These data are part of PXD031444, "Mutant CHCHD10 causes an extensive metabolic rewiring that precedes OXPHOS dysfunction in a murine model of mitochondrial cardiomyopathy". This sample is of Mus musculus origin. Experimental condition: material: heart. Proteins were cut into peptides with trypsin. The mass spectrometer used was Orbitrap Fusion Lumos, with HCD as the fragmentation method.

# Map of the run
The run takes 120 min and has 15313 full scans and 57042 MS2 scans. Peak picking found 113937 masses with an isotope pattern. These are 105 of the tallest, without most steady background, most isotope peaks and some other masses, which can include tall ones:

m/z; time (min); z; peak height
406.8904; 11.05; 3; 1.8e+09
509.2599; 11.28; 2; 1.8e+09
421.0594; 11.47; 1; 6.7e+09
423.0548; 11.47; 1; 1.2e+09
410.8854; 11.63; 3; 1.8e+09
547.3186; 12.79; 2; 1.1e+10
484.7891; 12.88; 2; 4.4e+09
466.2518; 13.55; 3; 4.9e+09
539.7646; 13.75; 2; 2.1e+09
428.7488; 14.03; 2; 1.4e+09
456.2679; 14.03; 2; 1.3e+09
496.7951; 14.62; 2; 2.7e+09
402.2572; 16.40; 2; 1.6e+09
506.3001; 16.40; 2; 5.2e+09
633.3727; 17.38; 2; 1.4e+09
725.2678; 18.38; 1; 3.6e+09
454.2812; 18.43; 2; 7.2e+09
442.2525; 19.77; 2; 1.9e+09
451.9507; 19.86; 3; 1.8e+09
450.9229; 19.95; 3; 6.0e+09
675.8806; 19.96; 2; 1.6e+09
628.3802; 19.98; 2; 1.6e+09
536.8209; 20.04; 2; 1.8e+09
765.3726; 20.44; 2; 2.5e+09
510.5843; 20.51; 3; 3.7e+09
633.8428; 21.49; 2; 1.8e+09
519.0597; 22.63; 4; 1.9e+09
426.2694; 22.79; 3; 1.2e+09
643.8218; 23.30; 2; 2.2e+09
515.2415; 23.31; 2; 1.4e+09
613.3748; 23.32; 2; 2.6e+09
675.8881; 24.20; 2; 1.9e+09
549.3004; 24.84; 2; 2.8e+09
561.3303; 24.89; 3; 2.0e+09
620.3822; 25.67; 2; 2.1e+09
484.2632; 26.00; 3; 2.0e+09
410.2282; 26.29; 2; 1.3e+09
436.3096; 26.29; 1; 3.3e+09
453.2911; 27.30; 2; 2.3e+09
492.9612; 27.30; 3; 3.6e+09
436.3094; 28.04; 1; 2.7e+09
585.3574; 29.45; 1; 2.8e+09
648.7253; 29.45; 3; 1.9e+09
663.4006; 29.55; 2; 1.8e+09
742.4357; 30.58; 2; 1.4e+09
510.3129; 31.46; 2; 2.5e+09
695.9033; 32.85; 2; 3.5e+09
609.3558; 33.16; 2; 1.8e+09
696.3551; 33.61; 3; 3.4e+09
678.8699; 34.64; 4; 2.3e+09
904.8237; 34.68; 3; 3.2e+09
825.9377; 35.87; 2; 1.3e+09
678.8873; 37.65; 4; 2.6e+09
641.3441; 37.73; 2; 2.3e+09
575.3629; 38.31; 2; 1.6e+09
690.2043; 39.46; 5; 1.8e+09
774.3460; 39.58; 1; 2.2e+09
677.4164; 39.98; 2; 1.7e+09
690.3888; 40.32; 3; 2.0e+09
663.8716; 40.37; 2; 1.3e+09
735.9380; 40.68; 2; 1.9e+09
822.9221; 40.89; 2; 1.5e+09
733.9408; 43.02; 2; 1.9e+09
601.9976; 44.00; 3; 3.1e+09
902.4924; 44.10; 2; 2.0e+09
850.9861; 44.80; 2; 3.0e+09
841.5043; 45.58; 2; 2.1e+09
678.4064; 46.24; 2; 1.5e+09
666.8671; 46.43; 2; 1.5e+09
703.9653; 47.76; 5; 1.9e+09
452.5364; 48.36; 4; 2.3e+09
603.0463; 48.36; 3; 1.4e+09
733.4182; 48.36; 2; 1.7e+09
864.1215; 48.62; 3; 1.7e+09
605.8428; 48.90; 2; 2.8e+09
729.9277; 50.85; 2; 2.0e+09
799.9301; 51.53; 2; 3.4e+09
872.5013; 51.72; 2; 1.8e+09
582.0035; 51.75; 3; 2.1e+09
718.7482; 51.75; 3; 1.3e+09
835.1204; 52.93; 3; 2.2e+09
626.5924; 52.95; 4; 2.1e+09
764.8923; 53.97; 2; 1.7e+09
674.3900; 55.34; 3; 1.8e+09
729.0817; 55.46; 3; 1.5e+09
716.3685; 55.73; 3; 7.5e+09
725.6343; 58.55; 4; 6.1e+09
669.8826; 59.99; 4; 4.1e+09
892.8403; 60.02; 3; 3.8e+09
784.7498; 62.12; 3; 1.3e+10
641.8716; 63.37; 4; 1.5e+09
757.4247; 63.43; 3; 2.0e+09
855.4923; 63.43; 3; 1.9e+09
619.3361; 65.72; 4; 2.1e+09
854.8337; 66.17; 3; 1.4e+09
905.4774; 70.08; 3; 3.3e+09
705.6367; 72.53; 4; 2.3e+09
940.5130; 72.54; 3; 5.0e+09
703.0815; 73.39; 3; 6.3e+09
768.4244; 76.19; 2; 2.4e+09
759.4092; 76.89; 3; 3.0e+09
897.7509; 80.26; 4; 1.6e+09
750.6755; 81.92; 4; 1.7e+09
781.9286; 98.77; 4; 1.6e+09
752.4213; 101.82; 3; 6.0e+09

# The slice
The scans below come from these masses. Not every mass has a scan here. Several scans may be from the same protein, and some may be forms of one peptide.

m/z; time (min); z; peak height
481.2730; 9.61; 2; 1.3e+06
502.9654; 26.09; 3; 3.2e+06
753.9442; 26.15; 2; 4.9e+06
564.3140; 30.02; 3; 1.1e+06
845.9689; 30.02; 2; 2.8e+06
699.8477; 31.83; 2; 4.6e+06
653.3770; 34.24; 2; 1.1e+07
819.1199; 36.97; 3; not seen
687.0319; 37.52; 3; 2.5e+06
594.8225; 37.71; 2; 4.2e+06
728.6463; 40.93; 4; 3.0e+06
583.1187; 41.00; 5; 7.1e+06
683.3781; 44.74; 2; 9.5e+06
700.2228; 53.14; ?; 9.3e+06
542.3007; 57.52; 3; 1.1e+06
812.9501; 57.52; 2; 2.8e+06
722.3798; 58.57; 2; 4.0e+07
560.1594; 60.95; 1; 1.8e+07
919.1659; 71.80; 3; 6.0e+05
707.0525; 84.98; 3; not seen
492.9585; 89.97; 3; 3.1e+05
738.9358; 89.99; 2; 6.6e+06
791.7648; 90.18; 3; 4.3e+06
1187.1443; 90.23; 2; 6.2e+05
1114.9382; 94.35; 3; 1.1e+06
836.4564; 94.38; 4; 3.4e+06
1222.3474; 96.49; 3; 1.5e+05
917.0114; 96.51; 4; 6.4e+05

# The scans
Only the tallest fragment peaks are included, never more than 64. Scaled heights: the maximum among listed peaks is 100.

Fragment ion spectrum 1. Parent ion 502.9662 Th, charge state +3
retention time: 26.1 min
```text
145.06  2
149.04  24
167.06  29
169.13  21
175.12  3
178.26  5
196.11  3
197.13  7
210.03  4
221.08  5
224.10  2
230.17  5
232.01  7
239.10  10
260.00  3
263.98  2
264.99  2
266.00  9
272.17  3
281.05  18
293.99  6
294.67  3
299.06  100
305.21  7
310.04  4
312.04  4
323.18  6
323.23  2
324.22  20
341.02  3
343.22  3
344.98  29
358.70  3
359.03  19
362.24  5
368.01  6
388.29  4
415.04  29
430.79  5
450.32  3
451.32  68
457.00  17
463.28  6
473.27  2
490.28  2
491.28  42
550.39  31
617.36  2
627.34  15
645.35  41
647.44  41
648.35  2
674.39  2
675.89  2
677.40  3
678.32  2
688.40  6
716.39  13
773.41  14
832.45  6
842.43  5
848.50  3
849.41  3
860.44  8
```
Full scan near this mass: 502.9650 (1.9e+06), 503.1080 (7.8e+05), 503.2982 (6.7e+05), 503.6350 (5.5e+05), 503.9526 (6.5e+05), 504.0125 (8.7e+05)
Sequence: [TMTpro]-GEPGAGSPVK[TMTpro]
Assignment confidence: firm
Other candidates: none found
Protein: 5-oxoprolinase (Oplah, Q8K010)
Peak identities: 145.06 = GS internal; 169.13 = PV-CO internal; 197.13 = PV internal; 305.21 = cleaved tag; 324.22 = y3 2+; 362.24 = b1; 451.32 = y1; 463.28 = a2; 473.27 = b2-H2O; 491.28 = b2; 550.39 = y2; 617.36 = a4; 627.34 = b4-H2O; 645.35 = b4; 647.44 = y3; 688.40 = a5; 716.39 = b5; 773.41 = b6; 832.45 = a7; 842.43 = b7-H2O; 860.44 = b7

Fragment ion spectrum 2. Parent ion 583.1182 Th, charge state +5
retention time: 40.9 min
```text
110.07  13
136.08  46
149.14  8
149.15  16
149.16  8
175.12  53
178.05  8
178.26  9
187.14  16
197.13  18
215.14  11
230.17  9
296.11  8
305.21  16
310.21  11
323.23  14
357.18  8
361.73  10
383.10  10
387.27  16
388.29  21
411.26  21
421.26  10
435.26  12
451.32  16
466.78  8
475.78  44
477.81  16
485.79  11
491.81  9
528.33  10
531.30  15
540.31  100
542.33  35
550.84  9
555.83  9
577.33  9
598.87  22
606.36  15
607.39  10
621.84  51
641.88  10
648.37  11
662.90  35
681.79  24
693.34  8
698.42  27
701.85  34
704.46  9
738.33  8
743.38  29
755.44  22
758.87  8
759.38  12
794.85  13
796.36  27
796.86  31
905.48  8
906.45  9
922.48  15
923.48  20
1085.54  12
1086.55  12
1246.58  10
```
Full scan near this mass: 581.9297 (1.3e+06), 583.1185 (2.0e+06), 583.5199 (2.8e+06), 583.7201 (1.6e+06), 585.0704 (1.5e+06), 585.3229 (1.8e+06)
Sequence: LTGIK[TMTpro]HELQANC[Carbamidomethyl]YEEVK[TMTpro]DR
Assignment confidence: firm
Other candidates: none found
Protein: Cofilin-1 (Cfl1, P18760)
Peak identities: 110.07 = immonium H; 136.08 = immonium Y; 175.12 = y1; 187.14 = a2; 197.13 = b2-H2O; 215.14 = b2; 305.21 = cleaved tag; 361.73 = y3 2+; 411.26 = y4 2+; 466.78 = y5-H2O 2+; 475.78 = y5 2+; 477.81 = b6 2+; 531.30 = y6-H2O 2+; 540.31 = y6 2+; 542.33 = b7 2+; 598.87 = b8 2+; 621.84 = y7 2+; 662.90 = b9 2+; 693.34 = y8-NH3 2+; 698.42 = b10 2+; 701.85 = y8 2+; 704.46 = TGIK[TMTpro] internal; 755.44 = b11 2+; 758.87 = y9 2+; 759.38 = y9 2+ isotope; 906.45 = y12-NH3 2+

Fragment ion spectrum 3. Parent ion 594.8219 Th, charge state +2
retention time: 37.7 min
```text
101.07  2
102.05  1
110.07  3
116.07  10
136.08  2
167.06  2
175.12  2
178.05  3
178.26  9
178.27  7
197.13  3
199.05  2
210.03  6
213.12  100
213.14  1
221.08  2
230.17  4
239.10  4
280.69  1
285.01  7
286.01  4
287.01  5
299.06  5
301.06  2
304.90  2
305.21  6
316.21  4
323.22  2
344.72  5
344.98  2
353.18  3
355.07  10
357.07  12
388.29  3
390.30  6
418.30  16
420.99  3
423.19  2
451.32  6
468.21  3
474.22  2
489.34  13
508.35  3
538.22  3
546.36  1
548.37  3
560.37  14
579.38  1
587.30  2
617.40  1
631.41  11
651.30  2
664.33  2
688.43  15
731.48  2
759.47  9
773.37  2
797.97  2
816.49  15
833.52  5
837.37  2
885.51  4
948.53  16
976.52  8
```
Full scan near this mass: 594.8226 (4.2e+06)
Sequence: [TMTpro]-IAAAGAGC[Carbamidomethyl]PP
Assignment confidence: firm
Other candidates: none found
Protein: Monoglyceride lipase (Mgll, O35678)
Peak identities: 116.07 = y1; 213.12 = y2; 305.21 = cleaved tag; 390.30 = a1; 418.30 = b1; 489.34 = b2; 560.37 = b3; 631.41 = b4; 688.43 = b5; 731.48 = a6; 759.47 = b6; 816.49 = b7; 948.53 = a8; 976.52 = b8

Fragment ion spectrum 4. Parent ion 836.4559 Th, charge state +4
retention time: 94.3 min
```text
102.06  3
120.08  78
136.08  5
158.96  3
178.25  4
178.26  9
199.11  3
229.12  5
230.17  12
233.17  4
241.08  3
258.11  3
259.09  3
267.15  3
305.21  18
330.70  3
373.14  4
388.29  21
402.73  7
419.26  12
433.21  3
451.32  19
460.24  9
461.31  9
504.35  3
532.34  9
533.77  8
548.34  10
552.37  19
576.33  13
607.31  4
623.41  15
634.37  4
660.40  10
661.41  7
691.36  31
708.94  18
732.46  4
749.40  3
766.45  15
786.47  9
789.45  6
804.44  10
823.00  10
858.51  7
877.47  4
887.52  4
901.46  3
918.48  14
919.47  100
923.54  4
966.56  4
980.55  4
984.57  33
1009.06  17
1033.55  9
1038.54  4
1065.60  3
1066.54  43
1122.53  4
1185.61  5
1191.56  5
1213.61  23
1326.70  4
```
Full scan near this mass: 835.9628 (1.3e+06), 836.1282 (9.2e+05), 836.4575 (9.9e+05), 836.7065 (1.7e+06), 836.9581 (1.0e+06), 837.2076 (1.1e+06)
Sequence: [TMTpro]-GVDDLDFFIGDEAIDK[TMTpro]PTYATK[TMTpro]
Assignment confidence: firm
Other candidates: none found
Protein: Actin-related protein 3B (Actr3b, Q641P0)
Peak identities: 102.06 = immonium E; 120.08 = immonium F; 136.08 = immonium Y; 199.11 = PT internal; 229.12 = DL internal; 305.21 = cleaved tag; 373.14 = GDEA internal; 433.21 = FIGD internal; 451.32 = y1; 461.31 = b2; 548.34 = a3; 552.37 = y2; 576.33 = b3; 623.41 = y3; 691.36 = b4; 708.94 = y7 2+; 732.46 = AIDK[TMTpro] internal; 766.45 = y8 2+; 786.47 = y4; 804.44 = b5; 823.00 = y9 2+; 858.51 = y10 2+; 887.52 = y5; 901.46 = b6-H2O; 919.47 = b6; 966.56 = y6-H2O; 980.55 = y12 2+; 984.57 = y6; 1009.06 = y13 2+; 1038.54 = a7; 1065.60 = y14 2+; 1066.54 = b7; 1185.61 = a8; 1213.61 = b8; 1326.70 = b9

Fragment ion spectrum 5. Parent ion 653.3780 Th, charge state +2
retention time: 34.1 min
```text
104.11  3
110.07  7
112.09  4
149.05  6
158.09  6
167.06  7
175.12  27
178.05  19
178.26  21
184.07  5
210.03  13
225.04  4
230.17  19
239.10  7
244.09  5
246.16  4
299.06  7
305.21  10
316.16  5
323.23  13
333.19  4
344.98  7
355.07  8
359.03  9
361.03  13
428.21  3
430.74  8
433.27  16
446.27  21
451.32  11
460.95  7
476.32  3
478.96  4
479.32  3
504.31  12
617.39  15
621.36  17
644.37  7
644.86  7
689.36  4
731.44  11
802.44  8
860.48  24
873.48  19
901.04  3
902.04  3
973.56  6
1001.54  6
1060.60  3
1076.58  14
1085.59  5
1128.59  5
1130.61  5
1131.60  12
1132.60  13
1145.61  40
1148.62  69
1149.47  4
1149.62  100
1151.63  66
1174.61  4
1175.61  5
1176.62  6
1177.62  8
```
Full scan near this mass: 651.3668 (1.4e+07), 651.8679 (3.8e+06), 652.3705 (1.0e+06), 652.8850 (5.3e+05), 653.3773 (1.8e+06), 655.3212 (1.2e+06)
Sequence: [TMTpro]-QALNEISAR
Assignment confidence: firm
Other candidates: none found
Protein: Syntaxin-4 (Stx4, P70452)
Peak identities: 112.09 = immonium R-NH3; 158.09 = y1-NH3; 175.12 = y1; 246.16 = y2; 305.21 = cleaved tag; 316.16 = y3-NH3; 333.19 = y3; 428.21 = ALNE internal; 433.27 = b1; 446.27 = y4; 476.32 = a2; 504.31 = b2; 617.39 = b3; 644.37 = parent-H2O 2+; 644.86 = parent-NH3 2+; 689.36 = y6; 731.44 = b4; 802.44 = y7; 860.48 = b5; 873.48 = y8; 973.56 = b6; 1060.60 = b7

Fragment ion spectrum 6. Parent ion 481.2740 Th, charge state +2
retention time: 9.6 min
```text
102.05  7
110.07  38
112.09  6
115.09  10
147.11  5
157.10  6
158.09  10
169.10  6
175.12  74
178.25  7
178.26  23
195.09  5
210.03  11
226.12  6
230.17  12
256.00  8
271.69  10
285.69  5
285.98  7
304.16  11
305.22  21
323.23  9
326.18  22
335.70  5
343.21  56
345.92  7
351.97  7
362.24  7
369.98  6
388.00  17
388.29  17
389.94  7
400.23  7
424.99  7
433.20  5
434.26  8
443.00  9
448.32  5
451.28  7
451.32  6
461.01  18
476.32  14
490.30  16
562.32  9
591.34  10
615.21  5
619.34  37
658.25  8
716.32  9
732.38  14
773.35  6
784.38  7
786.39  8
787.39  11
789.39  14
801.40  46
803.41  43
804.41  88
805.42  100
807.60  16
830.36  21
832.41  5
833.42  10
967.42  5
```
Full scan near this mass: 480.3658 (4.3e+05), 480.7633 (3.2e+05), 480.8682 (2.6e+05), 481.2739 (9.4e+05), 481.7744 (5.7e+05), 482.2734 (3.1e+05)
Sequence: none found

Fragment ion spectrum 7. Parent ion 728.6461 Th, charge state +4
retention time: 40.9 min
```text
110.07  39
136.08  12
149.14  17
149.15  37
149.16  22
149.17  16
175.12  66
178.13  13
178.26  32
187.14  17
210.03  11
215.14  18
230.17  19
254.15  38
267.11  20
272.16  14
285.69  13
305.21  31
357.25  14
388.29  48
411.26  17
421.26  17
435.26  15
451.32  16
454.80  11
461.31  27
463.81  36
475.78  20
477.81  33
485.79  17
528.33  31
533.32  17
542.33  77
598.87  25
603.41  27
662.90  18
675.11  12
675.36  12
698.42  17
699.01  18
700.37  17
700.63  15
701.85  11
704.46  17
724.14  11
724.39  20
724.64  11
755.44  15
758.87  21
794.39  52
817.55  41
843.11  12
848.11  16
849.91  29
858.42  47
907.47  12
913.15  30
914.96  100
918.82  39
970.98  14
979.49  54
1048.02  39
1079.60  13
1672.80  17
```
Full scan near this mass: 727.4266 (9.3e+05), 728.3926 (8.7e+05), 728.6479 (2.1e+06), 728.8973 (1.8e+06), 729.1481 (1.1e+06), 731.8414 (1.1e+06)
Same neutral mass as scan 2, in a different charge state and at about the same time. Recurring here: that scan's b9 2+, b10 2+, b11 2+, y1, y4 2+, y5 2+, y8 2+ and y9 2+.
Sequence: LTGIK[TMTpro]HELQANC[Carbamidomethyl]YEEVK[TMTpro]DR
Assignment confidence: firm
Other candidates: none found
Protein: Cofilin-1 (Cfl1, P18760)
Peak identities: 110.07 = immonium H; 136.08 = immonium Y; 175.12 = y1; 187.14 = a2; 215.14 = b2; 254.15 = b3-H2O; 267.11 = HE internal; 272.16 = b3; 305.21 = cleaved tag; 411.26 = y4 2+; 475.78 = y5 2+; 477.81 = b6 2+; 533.32 = b7-H2O 2+; 542.33 = b7 2+; 598.87 = b8 2+; 603.41 = GIK[TMTpro] internal; 662.90 = b9 2+; 675.11 = y17 4+; 675.36 = y17 4+ isotope; 698.42 = b10 2+; 699.01 = y14 3+; 700.37 = y18 4+; 700.63 = y18 4+ isotope; 701.85 = y8 2+; 704.46 = TGIK[TMTpro] internal; 724.14 = parent-H2O 4+; 724.39 = parent-NH3 4+; 724.64 = parent-NH3 4+ isotope; 755.44 = b11 2+; 758.87 = y9 2+; 794.39 = y10 2+; 817.55 = b5; 843.11 = y15 3+; 849.91 = y11-NH3 2+; 858.42 = y11 2+; 913.15 = b18 3+; 914.96 = y12 2+; 970.98 = y13-NH3 2+; 979.49 = y13 2+; 1048.02 = y14 2+; 1079.60 = y6

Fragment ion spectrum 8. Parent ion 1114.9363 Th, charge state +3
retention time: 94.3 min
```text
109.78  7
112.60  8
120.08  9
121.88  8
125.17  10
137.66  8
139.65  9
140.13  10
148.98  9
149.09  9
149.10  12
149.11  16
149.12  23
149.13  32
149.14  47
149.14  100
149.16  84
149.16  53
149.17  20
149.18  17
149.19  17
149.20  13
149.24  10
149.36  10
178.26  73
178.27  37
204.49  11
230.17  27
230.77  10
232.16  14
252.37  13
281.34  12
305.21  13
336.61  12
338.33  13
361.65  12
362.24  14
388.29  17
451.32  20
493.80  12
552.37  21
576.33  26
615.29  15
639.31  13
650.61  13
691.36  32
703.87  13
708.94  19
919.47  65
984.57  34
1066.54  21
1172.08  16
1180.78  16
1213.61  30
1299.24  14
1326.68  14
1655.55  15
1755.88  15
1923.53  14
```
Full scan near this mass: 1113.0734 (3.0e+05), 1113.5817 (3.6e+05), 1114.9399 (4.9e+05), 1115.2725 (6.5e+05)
Same neutral mass as scan 4, at another charge and at about the same time. Recurring here: scan 4's b6, b7, b8, b9, y1, y2, y6 and y7 2+.
Sequence: [TMTpro]-GVDDLDFFIGDEAIDK[TMTpro]PTYATK[TMTpro]
Assignment confidence: firm
Other candidates: none found
Protein: Actin-related protein 3B (Actr3b, Q641P0)
Peak identities: 120.08 = immonium F; 305.21 = cleaved tag; 362.24 = b1; 451.32 = y1; 552.37 = y2; 576.33 = b3; 691.36 = b4; 708.94 = y7 2+; 919.47 = b6; 984.57 = y6; 1066.54 = b7; 1213.61 = b8; 1326.68 = b9

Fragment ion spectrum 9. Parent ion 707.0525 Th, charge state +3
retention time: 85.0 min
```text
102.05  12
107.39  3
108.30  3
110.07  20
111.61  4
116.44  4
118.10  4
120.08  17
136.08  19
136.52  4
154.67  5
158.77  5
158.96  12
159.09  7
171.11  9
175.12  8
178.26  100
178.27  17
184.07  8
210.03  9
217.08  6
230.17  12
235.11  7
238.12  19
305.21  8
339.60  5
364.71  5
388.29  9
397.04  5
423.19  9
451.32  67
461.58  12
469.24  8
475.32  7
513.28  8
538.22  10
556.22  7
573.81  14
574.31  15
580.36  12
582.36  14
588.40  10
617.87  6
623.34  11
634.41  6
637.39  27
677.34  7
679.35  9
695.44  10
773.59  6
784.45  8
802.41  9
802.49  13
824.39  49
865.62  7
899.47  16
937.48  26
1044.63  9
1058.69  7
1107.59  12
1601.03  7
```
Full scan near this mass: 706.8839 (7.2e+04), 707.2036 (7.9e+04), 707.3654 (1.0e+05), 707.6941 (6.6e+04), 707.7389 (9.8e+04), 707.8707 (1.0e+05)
Sequence: [TMTpro]-DSTSELLGLDFGEK[TMTpro]
Assignment confidence: firm
Other candidates: none found
Protein: Ribosomal protein S6 kinase delta-1 (Rps6kc1, Q8BLK9)
Peak identities: 102.05 = immonium E; 120.08 = immonium F; 305.21 = cleaved tag; 451.32 = y1; 580.36 = y2; 637.39 = y3; 677.34 = b4-H2O; 784.45 = y4; 824.39 = b5; 899.47 = y5; 937.48 = b6; 1107.59 = b8

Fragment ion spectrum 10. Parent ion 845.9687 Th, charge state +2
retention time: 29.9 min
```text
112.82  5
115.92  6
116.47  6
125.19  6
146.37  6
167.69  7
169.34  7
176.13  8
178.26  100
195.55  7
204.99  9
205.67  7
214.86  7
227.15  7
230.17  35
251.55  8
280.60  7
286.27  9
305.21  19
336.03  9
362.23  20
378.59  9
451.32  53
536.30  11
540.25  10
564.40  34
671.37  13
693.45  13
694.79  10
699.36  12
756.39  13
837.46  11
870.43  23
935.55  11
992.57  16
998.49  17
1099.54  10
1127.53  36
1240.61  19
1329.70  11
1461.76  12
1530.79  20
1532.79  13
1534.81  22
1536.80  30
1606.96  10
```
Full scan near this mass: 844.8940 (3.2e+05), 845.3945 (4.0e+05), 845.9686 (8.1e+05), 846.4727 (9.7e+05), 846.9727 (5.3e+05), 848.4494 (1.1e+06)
Sequence: [TMTpro]-GSSYGNQELK[TMTpro]
Assignment confidence: firm
Other candidates: none found
Protein: 1-acyl-sn-glycerol-3-phosphate acyltransferase gamma (Agpat3, Q9D517)
Peak identities: 305.21 = cleaved tag; 362.23 = b1; 451.32 = y1; 536.30 = b3; 564.40 = y2; 671.37 = a4; 693.45 = y3; 699.36 = b4; 756.39 = b5; 837.46 = parent-NH3 2+; 870.43 = b6; 935.55 = y5; 992.57 = y6; 998.49 = b7; 1099.54 = a8; 1127.53 = b8; 1240.61 = b9; 1329.70 = y9

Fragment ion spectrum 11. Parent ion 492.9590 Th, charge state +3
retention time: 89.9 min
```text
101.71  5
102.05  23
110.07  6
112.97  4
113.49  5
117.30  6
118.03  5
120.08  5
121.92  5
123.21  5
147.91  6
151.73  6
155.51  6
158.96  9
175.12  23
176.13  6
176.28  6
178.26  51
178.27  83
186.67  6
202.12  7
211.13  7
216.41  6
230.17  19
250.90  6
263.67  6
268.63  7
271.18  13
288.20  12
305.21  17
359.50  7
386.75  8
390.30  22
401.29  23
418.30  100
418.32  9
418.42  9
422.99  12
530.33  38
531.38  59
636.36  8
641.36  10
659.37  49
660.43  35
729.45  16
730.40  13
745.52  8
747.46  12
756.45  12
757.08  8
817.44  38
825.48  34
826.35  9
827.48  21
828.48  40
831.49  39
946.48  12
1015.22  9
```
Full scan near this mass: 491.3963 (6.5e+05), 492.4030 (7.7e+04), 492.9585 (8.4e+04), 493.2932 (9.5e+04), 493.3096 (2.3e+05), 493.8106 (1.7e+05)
Sequence: [TMTpro]-LIESAEELIR
Assignment confidence: firm
Other candidates: none found
Protein: DnaJ homolog subfamily C member 3 (Dnajc3, Q91YW3)
Peak identities: 102.05 = immonium E; 175.12 = y1; 271.18 = y2-NH3; 288.20 = y2; 305.21 = cleaved tag; 390.30 = a1; 401.29 = y3; 418.30 = b1; 530.33 = y4; 531.38 = b2; 641.36 = y5-H2O; 659.37 = y5; 660.43 = b3; 729.45 = b4-H2O; 730.40 = y6; 747.46 = b4; 817.44 = y7; 946.48 = y8

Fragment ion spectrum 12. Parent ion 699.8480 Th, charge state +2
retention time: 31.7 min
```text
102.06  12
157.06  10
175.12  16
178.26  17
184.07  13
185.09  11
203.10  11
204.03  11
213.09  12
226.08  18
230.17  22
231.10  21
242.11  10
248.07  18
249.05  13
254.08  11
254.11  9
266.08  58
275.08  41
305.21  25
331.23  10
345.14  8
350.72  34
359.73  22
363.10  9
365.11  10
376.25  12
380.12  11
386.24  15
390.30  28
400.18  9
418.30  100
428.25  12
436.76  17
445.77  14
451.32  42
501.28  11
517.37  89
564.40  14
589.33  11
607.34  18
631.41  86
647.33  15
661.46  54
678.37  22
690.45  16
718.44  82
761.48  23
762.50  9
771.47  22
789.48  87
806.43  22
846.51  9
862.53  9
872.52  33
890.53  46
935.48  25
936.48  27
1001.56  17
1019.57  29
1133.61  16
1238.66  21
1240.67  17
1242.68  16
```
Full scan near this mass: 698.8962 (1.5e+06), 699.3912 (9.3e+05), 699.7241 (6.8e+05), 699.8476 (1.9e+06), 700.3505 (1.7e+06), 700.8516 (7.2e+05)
Sequence: [TMTpro]-LVNSATENC[Carbamidomethyl]S
Assignment confidence: firm
Other candidates: none found
Protein: Deubiquitinase OTUD6B (Otud6b, Q8K2H2)
Peak identities: 102.06 = immonium E; 203.10 = TE-CO internal; 213.09 = TE-H2O internal; 231.10 = TE internal; 248.07 = y2-H2O; 266.08 = y2; 275.08 = NC[Carbamidomethyl] internal; 305.21 = cleaved tag; 345.14 = TEN internal; 363.10 = y3-NH3; 380.12 = y3; 390.30 = a1; 418.30 = b1; 517.37 = b2; 631.41 = b3; 690.45 = a4; 718.44 = b4; 761.48 = a5; 771.47 = b5-H2O; 789.48 = b5; 862.53 = a6; 872.52 = b6-H2O; 890.53 = b6; 1001.56 = b7-H2O; 1019.57 = b7; 1133.61 = b8

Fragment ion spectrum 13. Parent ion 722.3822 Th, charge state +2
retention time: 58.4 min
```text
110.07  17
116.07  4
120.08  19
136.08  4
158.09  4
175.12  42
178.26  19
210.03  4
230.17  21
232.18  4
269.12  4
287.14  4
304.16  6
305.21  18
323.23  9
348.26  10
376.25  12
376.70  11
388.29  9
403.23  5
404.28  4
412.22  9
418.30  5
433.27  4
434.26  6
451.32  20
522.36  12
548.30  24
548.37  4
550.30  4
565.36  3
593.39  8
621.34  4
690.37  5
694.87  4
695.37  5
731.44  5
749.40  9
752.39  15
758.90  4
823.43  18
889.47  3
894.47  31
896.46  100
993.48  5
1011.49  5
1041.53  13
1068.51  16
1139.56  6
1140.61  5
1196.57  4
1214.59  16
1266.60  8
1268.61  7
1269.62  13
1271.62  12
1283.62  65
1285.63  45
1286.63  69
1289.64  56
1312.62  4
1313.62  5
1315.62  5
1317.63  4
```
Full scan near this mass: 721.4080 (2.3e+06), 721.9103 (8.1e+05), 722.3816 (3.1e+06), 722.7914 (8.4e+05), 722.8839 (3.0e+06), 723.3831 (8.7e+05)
Sequence: [TMTpro]-AGDFGAAFVER
Assignment confidence: firm
Other candidates: none found
Protein: 5-oxoprolinase (Oplah, Q8K010)
Peak identities: 120.08 = immonium F; 158.09 = y1-NH3; 175.12 = y1; 287.14 = y2-NH3; 304.16 = y2; 305.21 = cleaved tag; 348.26 = a1; 376.25 = b1; 403.23 = y3; 433.27 = b2; 548.30 = b3; 550.30 = y4; 621.34 = y5; 695.37 = b4; 749.40 = y7; 752.39 = b5; 823.43 = b6; 894.47 = b7; 896.46 = y8; 993.48 = y9-H2O; 1011.49 = y9; 1041.53 = b8; 1068.51 = y10; 1140.61 = b9

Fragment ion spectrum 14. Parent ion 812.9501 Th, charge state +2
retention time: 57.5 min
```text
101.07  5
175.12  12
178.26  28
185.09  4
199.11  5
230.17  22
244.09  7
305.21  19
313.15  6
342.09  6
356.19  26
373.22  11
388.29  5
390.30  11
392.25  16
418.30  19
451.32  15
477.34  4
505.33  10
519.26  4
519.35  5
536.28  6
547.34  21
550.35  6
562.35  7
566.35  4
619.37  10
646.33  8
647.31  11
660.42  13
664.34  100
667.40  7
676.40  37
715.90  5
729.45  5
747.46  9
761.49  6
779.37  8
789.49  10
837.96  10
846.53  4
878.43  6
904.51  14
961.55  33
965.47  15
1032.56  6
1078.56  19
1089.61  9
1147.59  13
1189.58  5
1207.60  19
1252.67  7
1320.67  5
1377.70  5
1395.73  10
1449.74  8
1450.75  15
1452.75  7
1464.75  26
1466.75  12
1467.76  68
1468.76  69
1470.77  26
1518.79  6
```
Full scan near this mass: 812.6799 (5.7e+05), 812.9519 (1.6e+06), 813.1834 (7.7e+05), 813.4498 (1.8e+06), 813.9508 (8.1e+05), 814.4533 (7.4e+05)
Sequence: [TMTpro]-LEISVDQYPTR
Assignment confidence: firm
Other candidates: none found
Protein: Chondroitin sulfate proteoglycan 4 (Cspg4, Q8VHY0)
Peak identities: 101.07 = immonium Q; 175.12 = y1; 199.11 = PT internal; 244.09 = DQ internal; 305.21 = cleaved tag; 356.19 = y3-NH3; 373.22 = y3; 390.30 = a1; 418.30 = b1; 519.26 = y4-NH3; 519.35 = a2; 536.28 = y4; 547.34 = b2; 646.33 = y5-H2O; 647.31 = y5-NH3; 660.42 = b3; 664.34 = y5; 729.45 = b4-H2O; 747.46 = b4; 779.37 = y6; 846.53 = b5; 878.43 = y7; 961.55 = b6; 965.47 = y8; 1078.56 = y9; 1089.61 = b7; 1189.58 = y10-H2O; 1207.60 = y10; 1252.67 = b8

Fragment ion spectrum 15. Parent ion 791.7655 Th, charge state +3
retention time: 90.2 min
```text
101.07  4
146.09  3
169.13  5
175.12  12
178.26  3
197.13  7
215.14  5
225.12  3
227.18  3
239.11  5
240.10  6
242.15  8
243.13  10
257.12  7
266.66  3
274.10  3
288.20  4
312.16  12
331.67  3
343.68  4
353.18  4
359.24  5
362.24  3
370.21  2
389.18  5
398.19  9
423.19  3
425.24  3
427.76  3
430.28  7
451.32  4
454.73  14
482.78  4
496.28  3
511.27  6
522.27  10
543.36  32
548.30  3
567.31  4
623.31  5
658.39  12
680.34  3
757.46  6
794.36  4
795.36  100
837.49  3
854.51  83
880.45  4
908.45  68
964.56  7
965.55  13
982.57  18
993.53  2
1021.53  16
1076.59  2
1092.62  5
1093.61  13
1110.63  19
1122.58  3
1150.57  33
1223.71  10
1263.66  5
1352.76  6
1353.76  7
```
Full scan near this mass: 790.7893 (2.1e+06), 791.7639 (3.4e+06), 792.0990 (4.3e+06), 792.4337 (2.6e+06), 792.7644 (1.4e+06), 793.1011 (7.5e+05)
Sequence: [TMTpro]-GC[Carbamidomethyl]TGDLLEIQQPVDLAALR
Assignment confidence: firm
Other candidates: none found
Protein: 5-oxoprolinase (Oplah, Q8K010)
Peak identities: 101.07 = immonium Q; 169.13 = PV-CO internal; 175.12 = y1; 197.13 = PV internal; 215.14 = LE-CO internal; 225.12 = LE-H2O internal; 227.18 = LL internal; 242.15 = IQ internal; 243.13 = LE internal; 257.12 = QQ internal; 274.10 = TGD internal; 288.20 = y2; 312.16 = PVD internal; 359.24 = y3; 362.24 = b1; 370.21 = IQQ internal; 425.24 = PVDL internal; 427.76 = y8 2+; 430.28 = y4; 482.78 = y9-H2O 2+; 496.28 = PVDLA internal; 522.27 = b2; 543.36 = y5; 567.31 = PVDLAA internal; 623.31 = b3; 658.39 = y6; 680.34 = b4; 757.46 = y7; 795.36 = b5; 837.49 = y8-NH3; 854.51 = y8; 880.45 = a6; 908.45 = b6; 964.56 = y9-H2O; 965.55 = y9-NH3; 982.57 = y9; 993.53 = a7; 1021.53 = b7; 1092.62 = y10-H2O; 1093.61 = y10-NH3; 1110.63 = y10; 1122.58 = a8; 1150.57 = b8; 1223.71 = y11; 1263.66 = b9; 1352.76 = y12; 1353.76 = y12 isotope

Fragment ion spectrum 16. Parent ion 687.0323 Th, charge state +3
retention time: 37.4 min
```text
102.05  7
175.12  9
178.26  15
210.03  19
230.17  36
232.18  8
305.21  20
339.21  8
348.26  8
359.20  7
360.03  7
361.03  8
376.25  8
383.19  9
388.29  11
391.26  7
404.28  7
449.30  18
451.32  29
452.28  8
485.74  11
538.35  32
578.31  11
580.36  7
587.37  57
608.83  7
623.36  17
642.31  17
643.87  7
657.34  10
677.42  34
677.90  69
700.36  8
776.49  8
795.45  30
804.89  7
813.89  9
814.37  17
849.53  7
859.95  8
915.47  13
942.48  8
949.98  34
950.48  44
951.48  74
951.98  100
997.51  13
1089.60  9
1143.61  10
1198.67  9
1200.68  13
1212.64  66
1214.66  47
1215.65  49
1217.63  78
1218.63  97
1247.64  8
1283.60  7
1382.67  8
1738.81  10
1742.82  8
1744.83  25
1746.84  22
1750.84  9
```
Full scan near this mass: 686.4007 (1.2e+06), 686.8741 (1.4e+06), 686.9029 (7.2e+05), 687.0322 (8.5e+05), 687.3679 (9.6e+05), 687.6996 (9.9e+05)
Sequence: [TMTpro]-FC[Carbamidomethyl]SDRPSEVPEK[TMTpro]
Assignment confidence: good
Other candidates: none found
Protein: Acyl-coenzyme A diphosphatase NUDT19 (Nudt19, P11930)
Peak identities: 102.05 = immonium E; 305.21 = cleaved tag; 339.21 = y3 2+; 451.32 = y1; 452.28 = b1; 485.74 = b5 2+; 580.36 = y2; 623.36 = y8 2+; 642.31 = b8 2+; 677.42 = y3; 776.49 = y4; 804.89 = b11 2+; 814.37 = b4; 1089.60 = y7; 1283.60 = b8; 1382.67 = b9

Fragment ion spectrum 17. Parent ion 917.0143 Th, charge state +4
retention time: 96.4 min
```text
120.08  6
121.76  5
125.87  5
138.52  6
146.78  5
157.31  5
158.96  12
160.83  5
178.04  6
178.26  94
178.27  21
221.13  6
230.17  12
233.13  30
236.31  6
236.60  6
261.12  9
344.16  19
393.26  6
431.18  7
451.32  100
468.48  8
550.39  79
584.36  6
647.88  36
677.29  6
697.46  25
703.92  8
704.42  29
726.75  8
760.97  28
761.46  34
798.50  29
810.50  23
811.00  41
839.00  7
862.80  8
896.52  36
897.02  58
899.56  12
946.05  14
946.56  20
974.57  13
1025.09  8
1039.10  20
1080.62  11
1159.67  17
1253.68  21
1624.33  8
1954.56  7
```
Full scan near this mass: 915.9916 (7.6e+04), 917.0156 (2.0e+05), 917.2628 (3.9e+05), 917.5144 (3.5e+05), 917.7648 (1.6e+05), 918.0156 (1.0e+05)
Sequence: [TMTpro]-LEEGK[TMTpro]EILVGDVGQTVDDPYTTFVK[TMTpro]
Assignment confidence: firm
Other candidates: none found
Protein: Cofilin-1 (Cfl1, P18760)
Peak identities: 120.08 = immonium F; 233.13 = PY-CO internal; 261.12 = PY internal; 431.18 = TVDD internal; 451.32 = y1; 550.39 = y2; 647.88 = b6 2+; 697.46 = y3; 704.42 = b7 2+; 760.97 = b8 2+; 761.46 = b8 2+ isotope; 798.50 = y4; 810.50 = b9 2+; 811.00 = b9 2+ isotope; 839.00 = b10 2+; 896.52 = b11 2+; 897.02 = b11 2+ isotope; 899.56 = y5; 946.05 = b12 2+; 946.56 = b12 2+ isotope; 974.57 = b13 2+; 1080.62 = b15-NH3 2+; 1159.67 = y7; 1253.68 = b18 2+

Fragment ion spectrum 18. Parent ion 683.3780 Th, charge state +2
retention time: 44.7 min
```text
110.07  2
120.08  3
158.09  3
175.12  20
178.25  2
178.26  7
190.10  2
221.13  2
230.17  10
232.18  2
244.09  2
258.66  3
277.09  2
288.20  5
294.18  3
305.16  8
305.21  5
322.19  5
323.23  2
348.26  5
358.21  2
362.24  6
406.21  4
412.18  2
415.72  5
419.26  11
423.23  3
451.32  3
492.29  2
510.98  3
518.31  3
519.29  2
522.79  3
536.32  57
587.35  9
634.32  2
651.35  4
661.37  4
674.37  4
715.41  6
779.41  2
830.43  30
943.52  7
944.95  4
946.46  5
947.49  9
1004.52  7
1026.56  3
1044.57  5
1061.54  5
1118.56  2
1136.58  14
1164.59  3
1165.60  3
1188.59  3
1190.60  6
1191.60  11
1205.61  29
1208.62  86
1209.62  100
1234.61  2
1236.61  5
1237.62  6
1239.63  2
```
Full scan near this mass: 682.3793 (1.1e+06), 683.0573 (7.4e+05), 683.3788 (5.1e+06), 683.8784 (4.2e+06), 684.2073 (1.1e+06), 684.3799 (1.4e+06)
Sequence: [TMTpro]-GGPAQDLTFR
Assignment confidence: firm
Other candidates: none found
Protein: Chondroitin sulfate proteoglycan 4 (Cspg4, Q8VHY0)
Peak identities: 120.08 = immonium F; 158.09 = y1-NH3; 175.12 = y1; 305.16 = y2-NH3; 305.21 = cleaved tag; 322.19 = y2; 362.24 = b1; 406.21 = y3-NH3; 412.18 = PAQD internal; 419.26 = b2; 423.23 = y3; 518.31 = y4-H2O; 519.29 = y4-NH3; 536.32 = y4; 587.35 = b4; 634.32 = y5-NH3; 651.35 = y5; 674.37 = parent-H2O 2+; 715.41 = b5; 779.41 = y6; 830.43 = b6; 943.52 = b7; 1004.52 = y9; 1026.56 = b8-H2O; 1044.57 = b8

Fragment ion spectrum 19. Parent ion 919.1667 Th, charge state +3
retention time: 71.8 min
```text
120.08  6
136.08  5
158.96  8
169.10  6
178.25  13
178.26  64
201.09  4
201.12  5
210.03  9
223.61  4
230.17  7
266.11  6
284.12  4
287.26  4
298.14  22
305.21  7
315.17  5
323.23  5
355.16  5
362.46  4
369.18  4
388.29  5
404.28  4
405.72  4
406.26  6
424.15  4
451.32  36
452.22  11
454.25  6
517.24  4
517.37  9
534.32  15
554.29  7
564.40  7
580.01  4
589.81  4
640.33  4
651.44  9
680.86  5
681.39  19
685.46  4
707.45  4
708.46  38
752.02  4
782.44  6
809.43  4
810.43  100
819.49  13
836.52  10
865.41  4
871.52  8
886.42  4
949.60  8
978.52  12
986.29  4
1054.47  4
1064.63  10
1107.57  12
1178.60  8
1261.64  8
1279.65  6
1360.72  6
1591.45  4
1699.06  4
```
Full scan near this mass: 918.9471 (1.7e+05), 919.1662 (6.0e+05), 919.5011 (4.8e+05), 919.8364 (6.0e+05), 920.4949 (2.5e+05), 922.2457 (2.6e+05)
Sequence: [TMTpro]-TGAFEPAEATVNAQDLQGSLK[TMTpro]
Assignment confidence: firm
Other candidates: none found
Protein: Notchless protein homolog 1 (Nle1, Q3URT5)
Peak identities: 120.08 = immonium F; 169.10 = PA internal; 201.09 = AE internal; 201.12 = TV internal; 298.14 = EPA internal; 305.21 = cleaved tag; 315.17 = TVN internal; 369.18 = PAEA internal; 406.26 = b1; 451.32 = y1; 534.32 = b3; 564.40 = y2; 651.44 = y3; 681.39 = b4; 708.46 = y4; 782.44 = a5; 810.43 = b5; 819.49 = y5-NH3; 836.52 = y5; 949.60 = y6; 978.52 = b7; 1064.63 = y7; 1107.57 = b8; 1178.60 = b9; 1261.64 = b10-H2O; 1279.65 = b10

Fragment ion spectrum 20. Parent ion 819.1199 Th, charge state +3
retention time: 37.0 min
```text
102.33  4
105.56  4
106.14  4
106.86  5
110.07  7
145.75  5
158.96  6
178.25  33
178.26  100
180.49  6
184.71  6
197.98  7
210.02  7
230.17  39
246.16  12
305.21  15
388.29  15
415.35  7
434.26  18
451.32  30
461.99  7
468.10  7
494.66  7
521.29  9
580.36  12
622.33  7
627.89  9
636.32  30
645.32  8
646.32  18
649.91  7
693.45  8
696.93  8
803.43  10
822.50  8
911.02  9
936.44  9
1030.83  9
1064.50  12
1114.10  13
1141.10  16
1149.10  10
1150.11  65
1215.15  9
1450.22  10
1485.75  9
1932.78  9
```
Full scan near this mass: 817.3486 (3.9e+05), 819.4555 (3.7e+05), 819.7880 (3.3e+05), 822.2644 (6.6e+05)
Sequence: [TMTpro]-ESDWNQHK[TMTpro]ELEK[TMTpro]
Assignment confidence: firm
Other candidates: none found
Protein: Myc box-dependent-interacting protein 1 (Bin1, O08539)
Peak identities: 110.07 = immonium H; 305.21 = cleaved tag; 434.26 = b1; 451.32 = y1; 521.29 = b2; 580.36 = y2; 627.89 = y5 2+; 636.32 = b3; 693.45 = y3; 822.50 = y4; 936.44 = b5; 1064.50 = b6

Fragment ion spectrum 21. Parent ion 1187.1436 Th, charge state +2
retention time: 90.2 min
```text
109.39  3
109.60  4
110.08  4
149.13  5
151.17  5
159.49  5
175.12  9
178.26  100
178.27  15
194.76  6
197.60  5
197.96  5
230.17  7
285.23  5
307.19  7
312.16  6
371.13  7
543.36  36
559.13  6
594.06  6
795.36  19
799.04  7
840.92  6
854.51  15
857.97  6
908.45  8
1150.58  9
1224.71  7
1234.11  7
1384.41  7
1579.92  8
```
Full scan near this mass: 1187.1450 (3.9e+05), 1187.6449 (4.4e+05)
Same neutral mass as scan 15, at another charge and at about the same time. The peaks in common include scan 15's b5, b6, b8, y1, y5 and y8.
Sequence: [TMTpro]-GC[Carbamidomethyl]TGDLLEIQQPVDLAALR
Assignment confidence: good
Other candidates: none found
Protein: 5-oxoprolinase (Oplah, Q8K010)
Peak identities: 175.12 = y1; 312.16 = PVD internal; 543.36 = y5; 795.36 = b5; 854.51 = y8; 908.45 = b6; 1150.58 = b8

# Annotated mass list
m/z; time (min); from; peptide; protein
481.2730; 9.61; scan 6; not assigned; -
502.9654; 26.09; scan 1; [TMTpro]-GEPGAGSPVK[TMTpro]; Oplah
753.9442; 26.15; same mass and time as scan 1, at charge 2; [TMTpro]-GEPGAGSPVK[TMTpro]; Oplah
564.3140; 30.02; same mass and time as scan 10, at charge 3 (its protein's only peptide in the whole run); [TMTpro]-GSSYGNQELK[TMTpro]; Agpat3 (rests on one peptide)
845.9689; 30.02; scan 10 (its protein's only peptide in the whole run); [TMTpro]-GSSYGNQELK[TMTpro]; Agpat3 (rests on one peptide)
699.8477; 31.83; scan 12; [TMTpro]-LVNSATENC[Carbamidomethyl]S; Otud6b
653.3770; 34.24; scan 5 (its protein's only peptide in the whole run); [TMTpro]-QALNEISAR; Stx4 (rests on one peptide)
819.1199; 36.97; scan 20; [TMTpro]-ESDWNQHK[TMTpro]ELEK[TMTpro]; Bin1
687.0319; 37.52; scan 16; [TMTpro]-FC[Carbamidomethyl]SDRPSEVPEK[TMTpro]; Nudt19
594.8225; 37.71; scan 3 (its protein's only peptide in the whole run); [TMTpro]-IAAAGAGC[Carbamidomethyl]PP; Mgll (rests on one peptide)
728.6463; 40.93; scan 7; LTGIK[TMTpro]HELQANC[Carbamidomethyl]YEEVK[TMTpro]DR; Cfl1
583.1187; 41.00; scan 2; LTGIK[TMTpro]HELQANC[Carbamidomethyl]YEEVK[TMTpro]DR; Cfl1
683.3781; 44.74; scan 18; [TMTpro]-GGPAQDLTFR; Cspg4
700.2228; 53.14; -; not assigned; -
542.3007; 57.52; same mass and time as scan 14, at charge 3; [TMTpro]-LEISVDQYPTR; Cspg4
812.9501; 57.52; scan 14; [TMTpro]-LEISVDQYPTR; Cspg4
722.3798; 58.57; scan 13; [TMTpro]-AGDFGAAFVER; Oplah
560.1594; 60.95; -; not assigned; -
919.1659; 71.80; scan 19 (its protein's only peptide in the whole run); [TMTpro]-TGAFEPAEATVNAQDLQGSLK[TMTpro]; Nle1 (rests on one peptide)
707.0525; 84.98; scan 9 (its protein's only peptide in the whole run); [TMTpro]-DSTSELLGLDFGEK[TMTpro]; Rps6kc1 (rests on one peptide)
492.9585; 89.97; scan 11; [TMTpro]-LIESAEELIR; Dnajc3
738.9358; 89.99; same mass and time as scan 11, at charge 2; [TMTpro]-LIESAEELIR; Dnajc3
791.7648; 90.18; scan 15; [TMTpro]-GC[Carbamidomethyl]TGDLLEIQQPVDLAALR; Oplah
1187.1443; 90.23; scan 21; [TMTpro]-GC[Carbamidomethyl]TGDLLEIQQPVDLAALR; Oplah
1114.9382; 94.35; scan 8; [TMTpro]-GVDDLDFFIGDEAIDK[TMTpro]PTYATK[TMTpro]; Actr3b
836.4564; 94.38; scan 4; [TMTpro]-GVDDLDFFIGDEAIDK[TMTpro]PTYATK[TMTpro]; Actr3b
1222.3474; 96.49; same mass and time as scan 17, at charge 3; [TMTpro]-LEEGK[TMTpro]EILVGDVGQTVDDPYTTFVK[TMTpro]; Cfl1
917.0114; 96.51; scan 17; [TMTpro]-LEEGK[TMTpro]EILVGDVGQTVDDPYTTFVK[TMTpro]; Cfl1

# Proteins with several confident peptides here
- Scans 1, 13, 15 and 21: 3 peptides of 5-oxoprolinase (Oplah, Q8K010). These scans cover residues 145-173 and 605-615 of its 1288 residues.
- Scans 2, 7 and 17: 2 peptides of Cofilin-1 (Cfl1, P18760). These scans cover residues 49-73 and 128-146 of its 166 residues.
- Scans 14 and 18: 2 peptides of Chondroitin sulfate proteoglycan 4 (Cspg4, Q8VHY0). These scans cover residues 297-307 and 633-642 of its 2327 residues.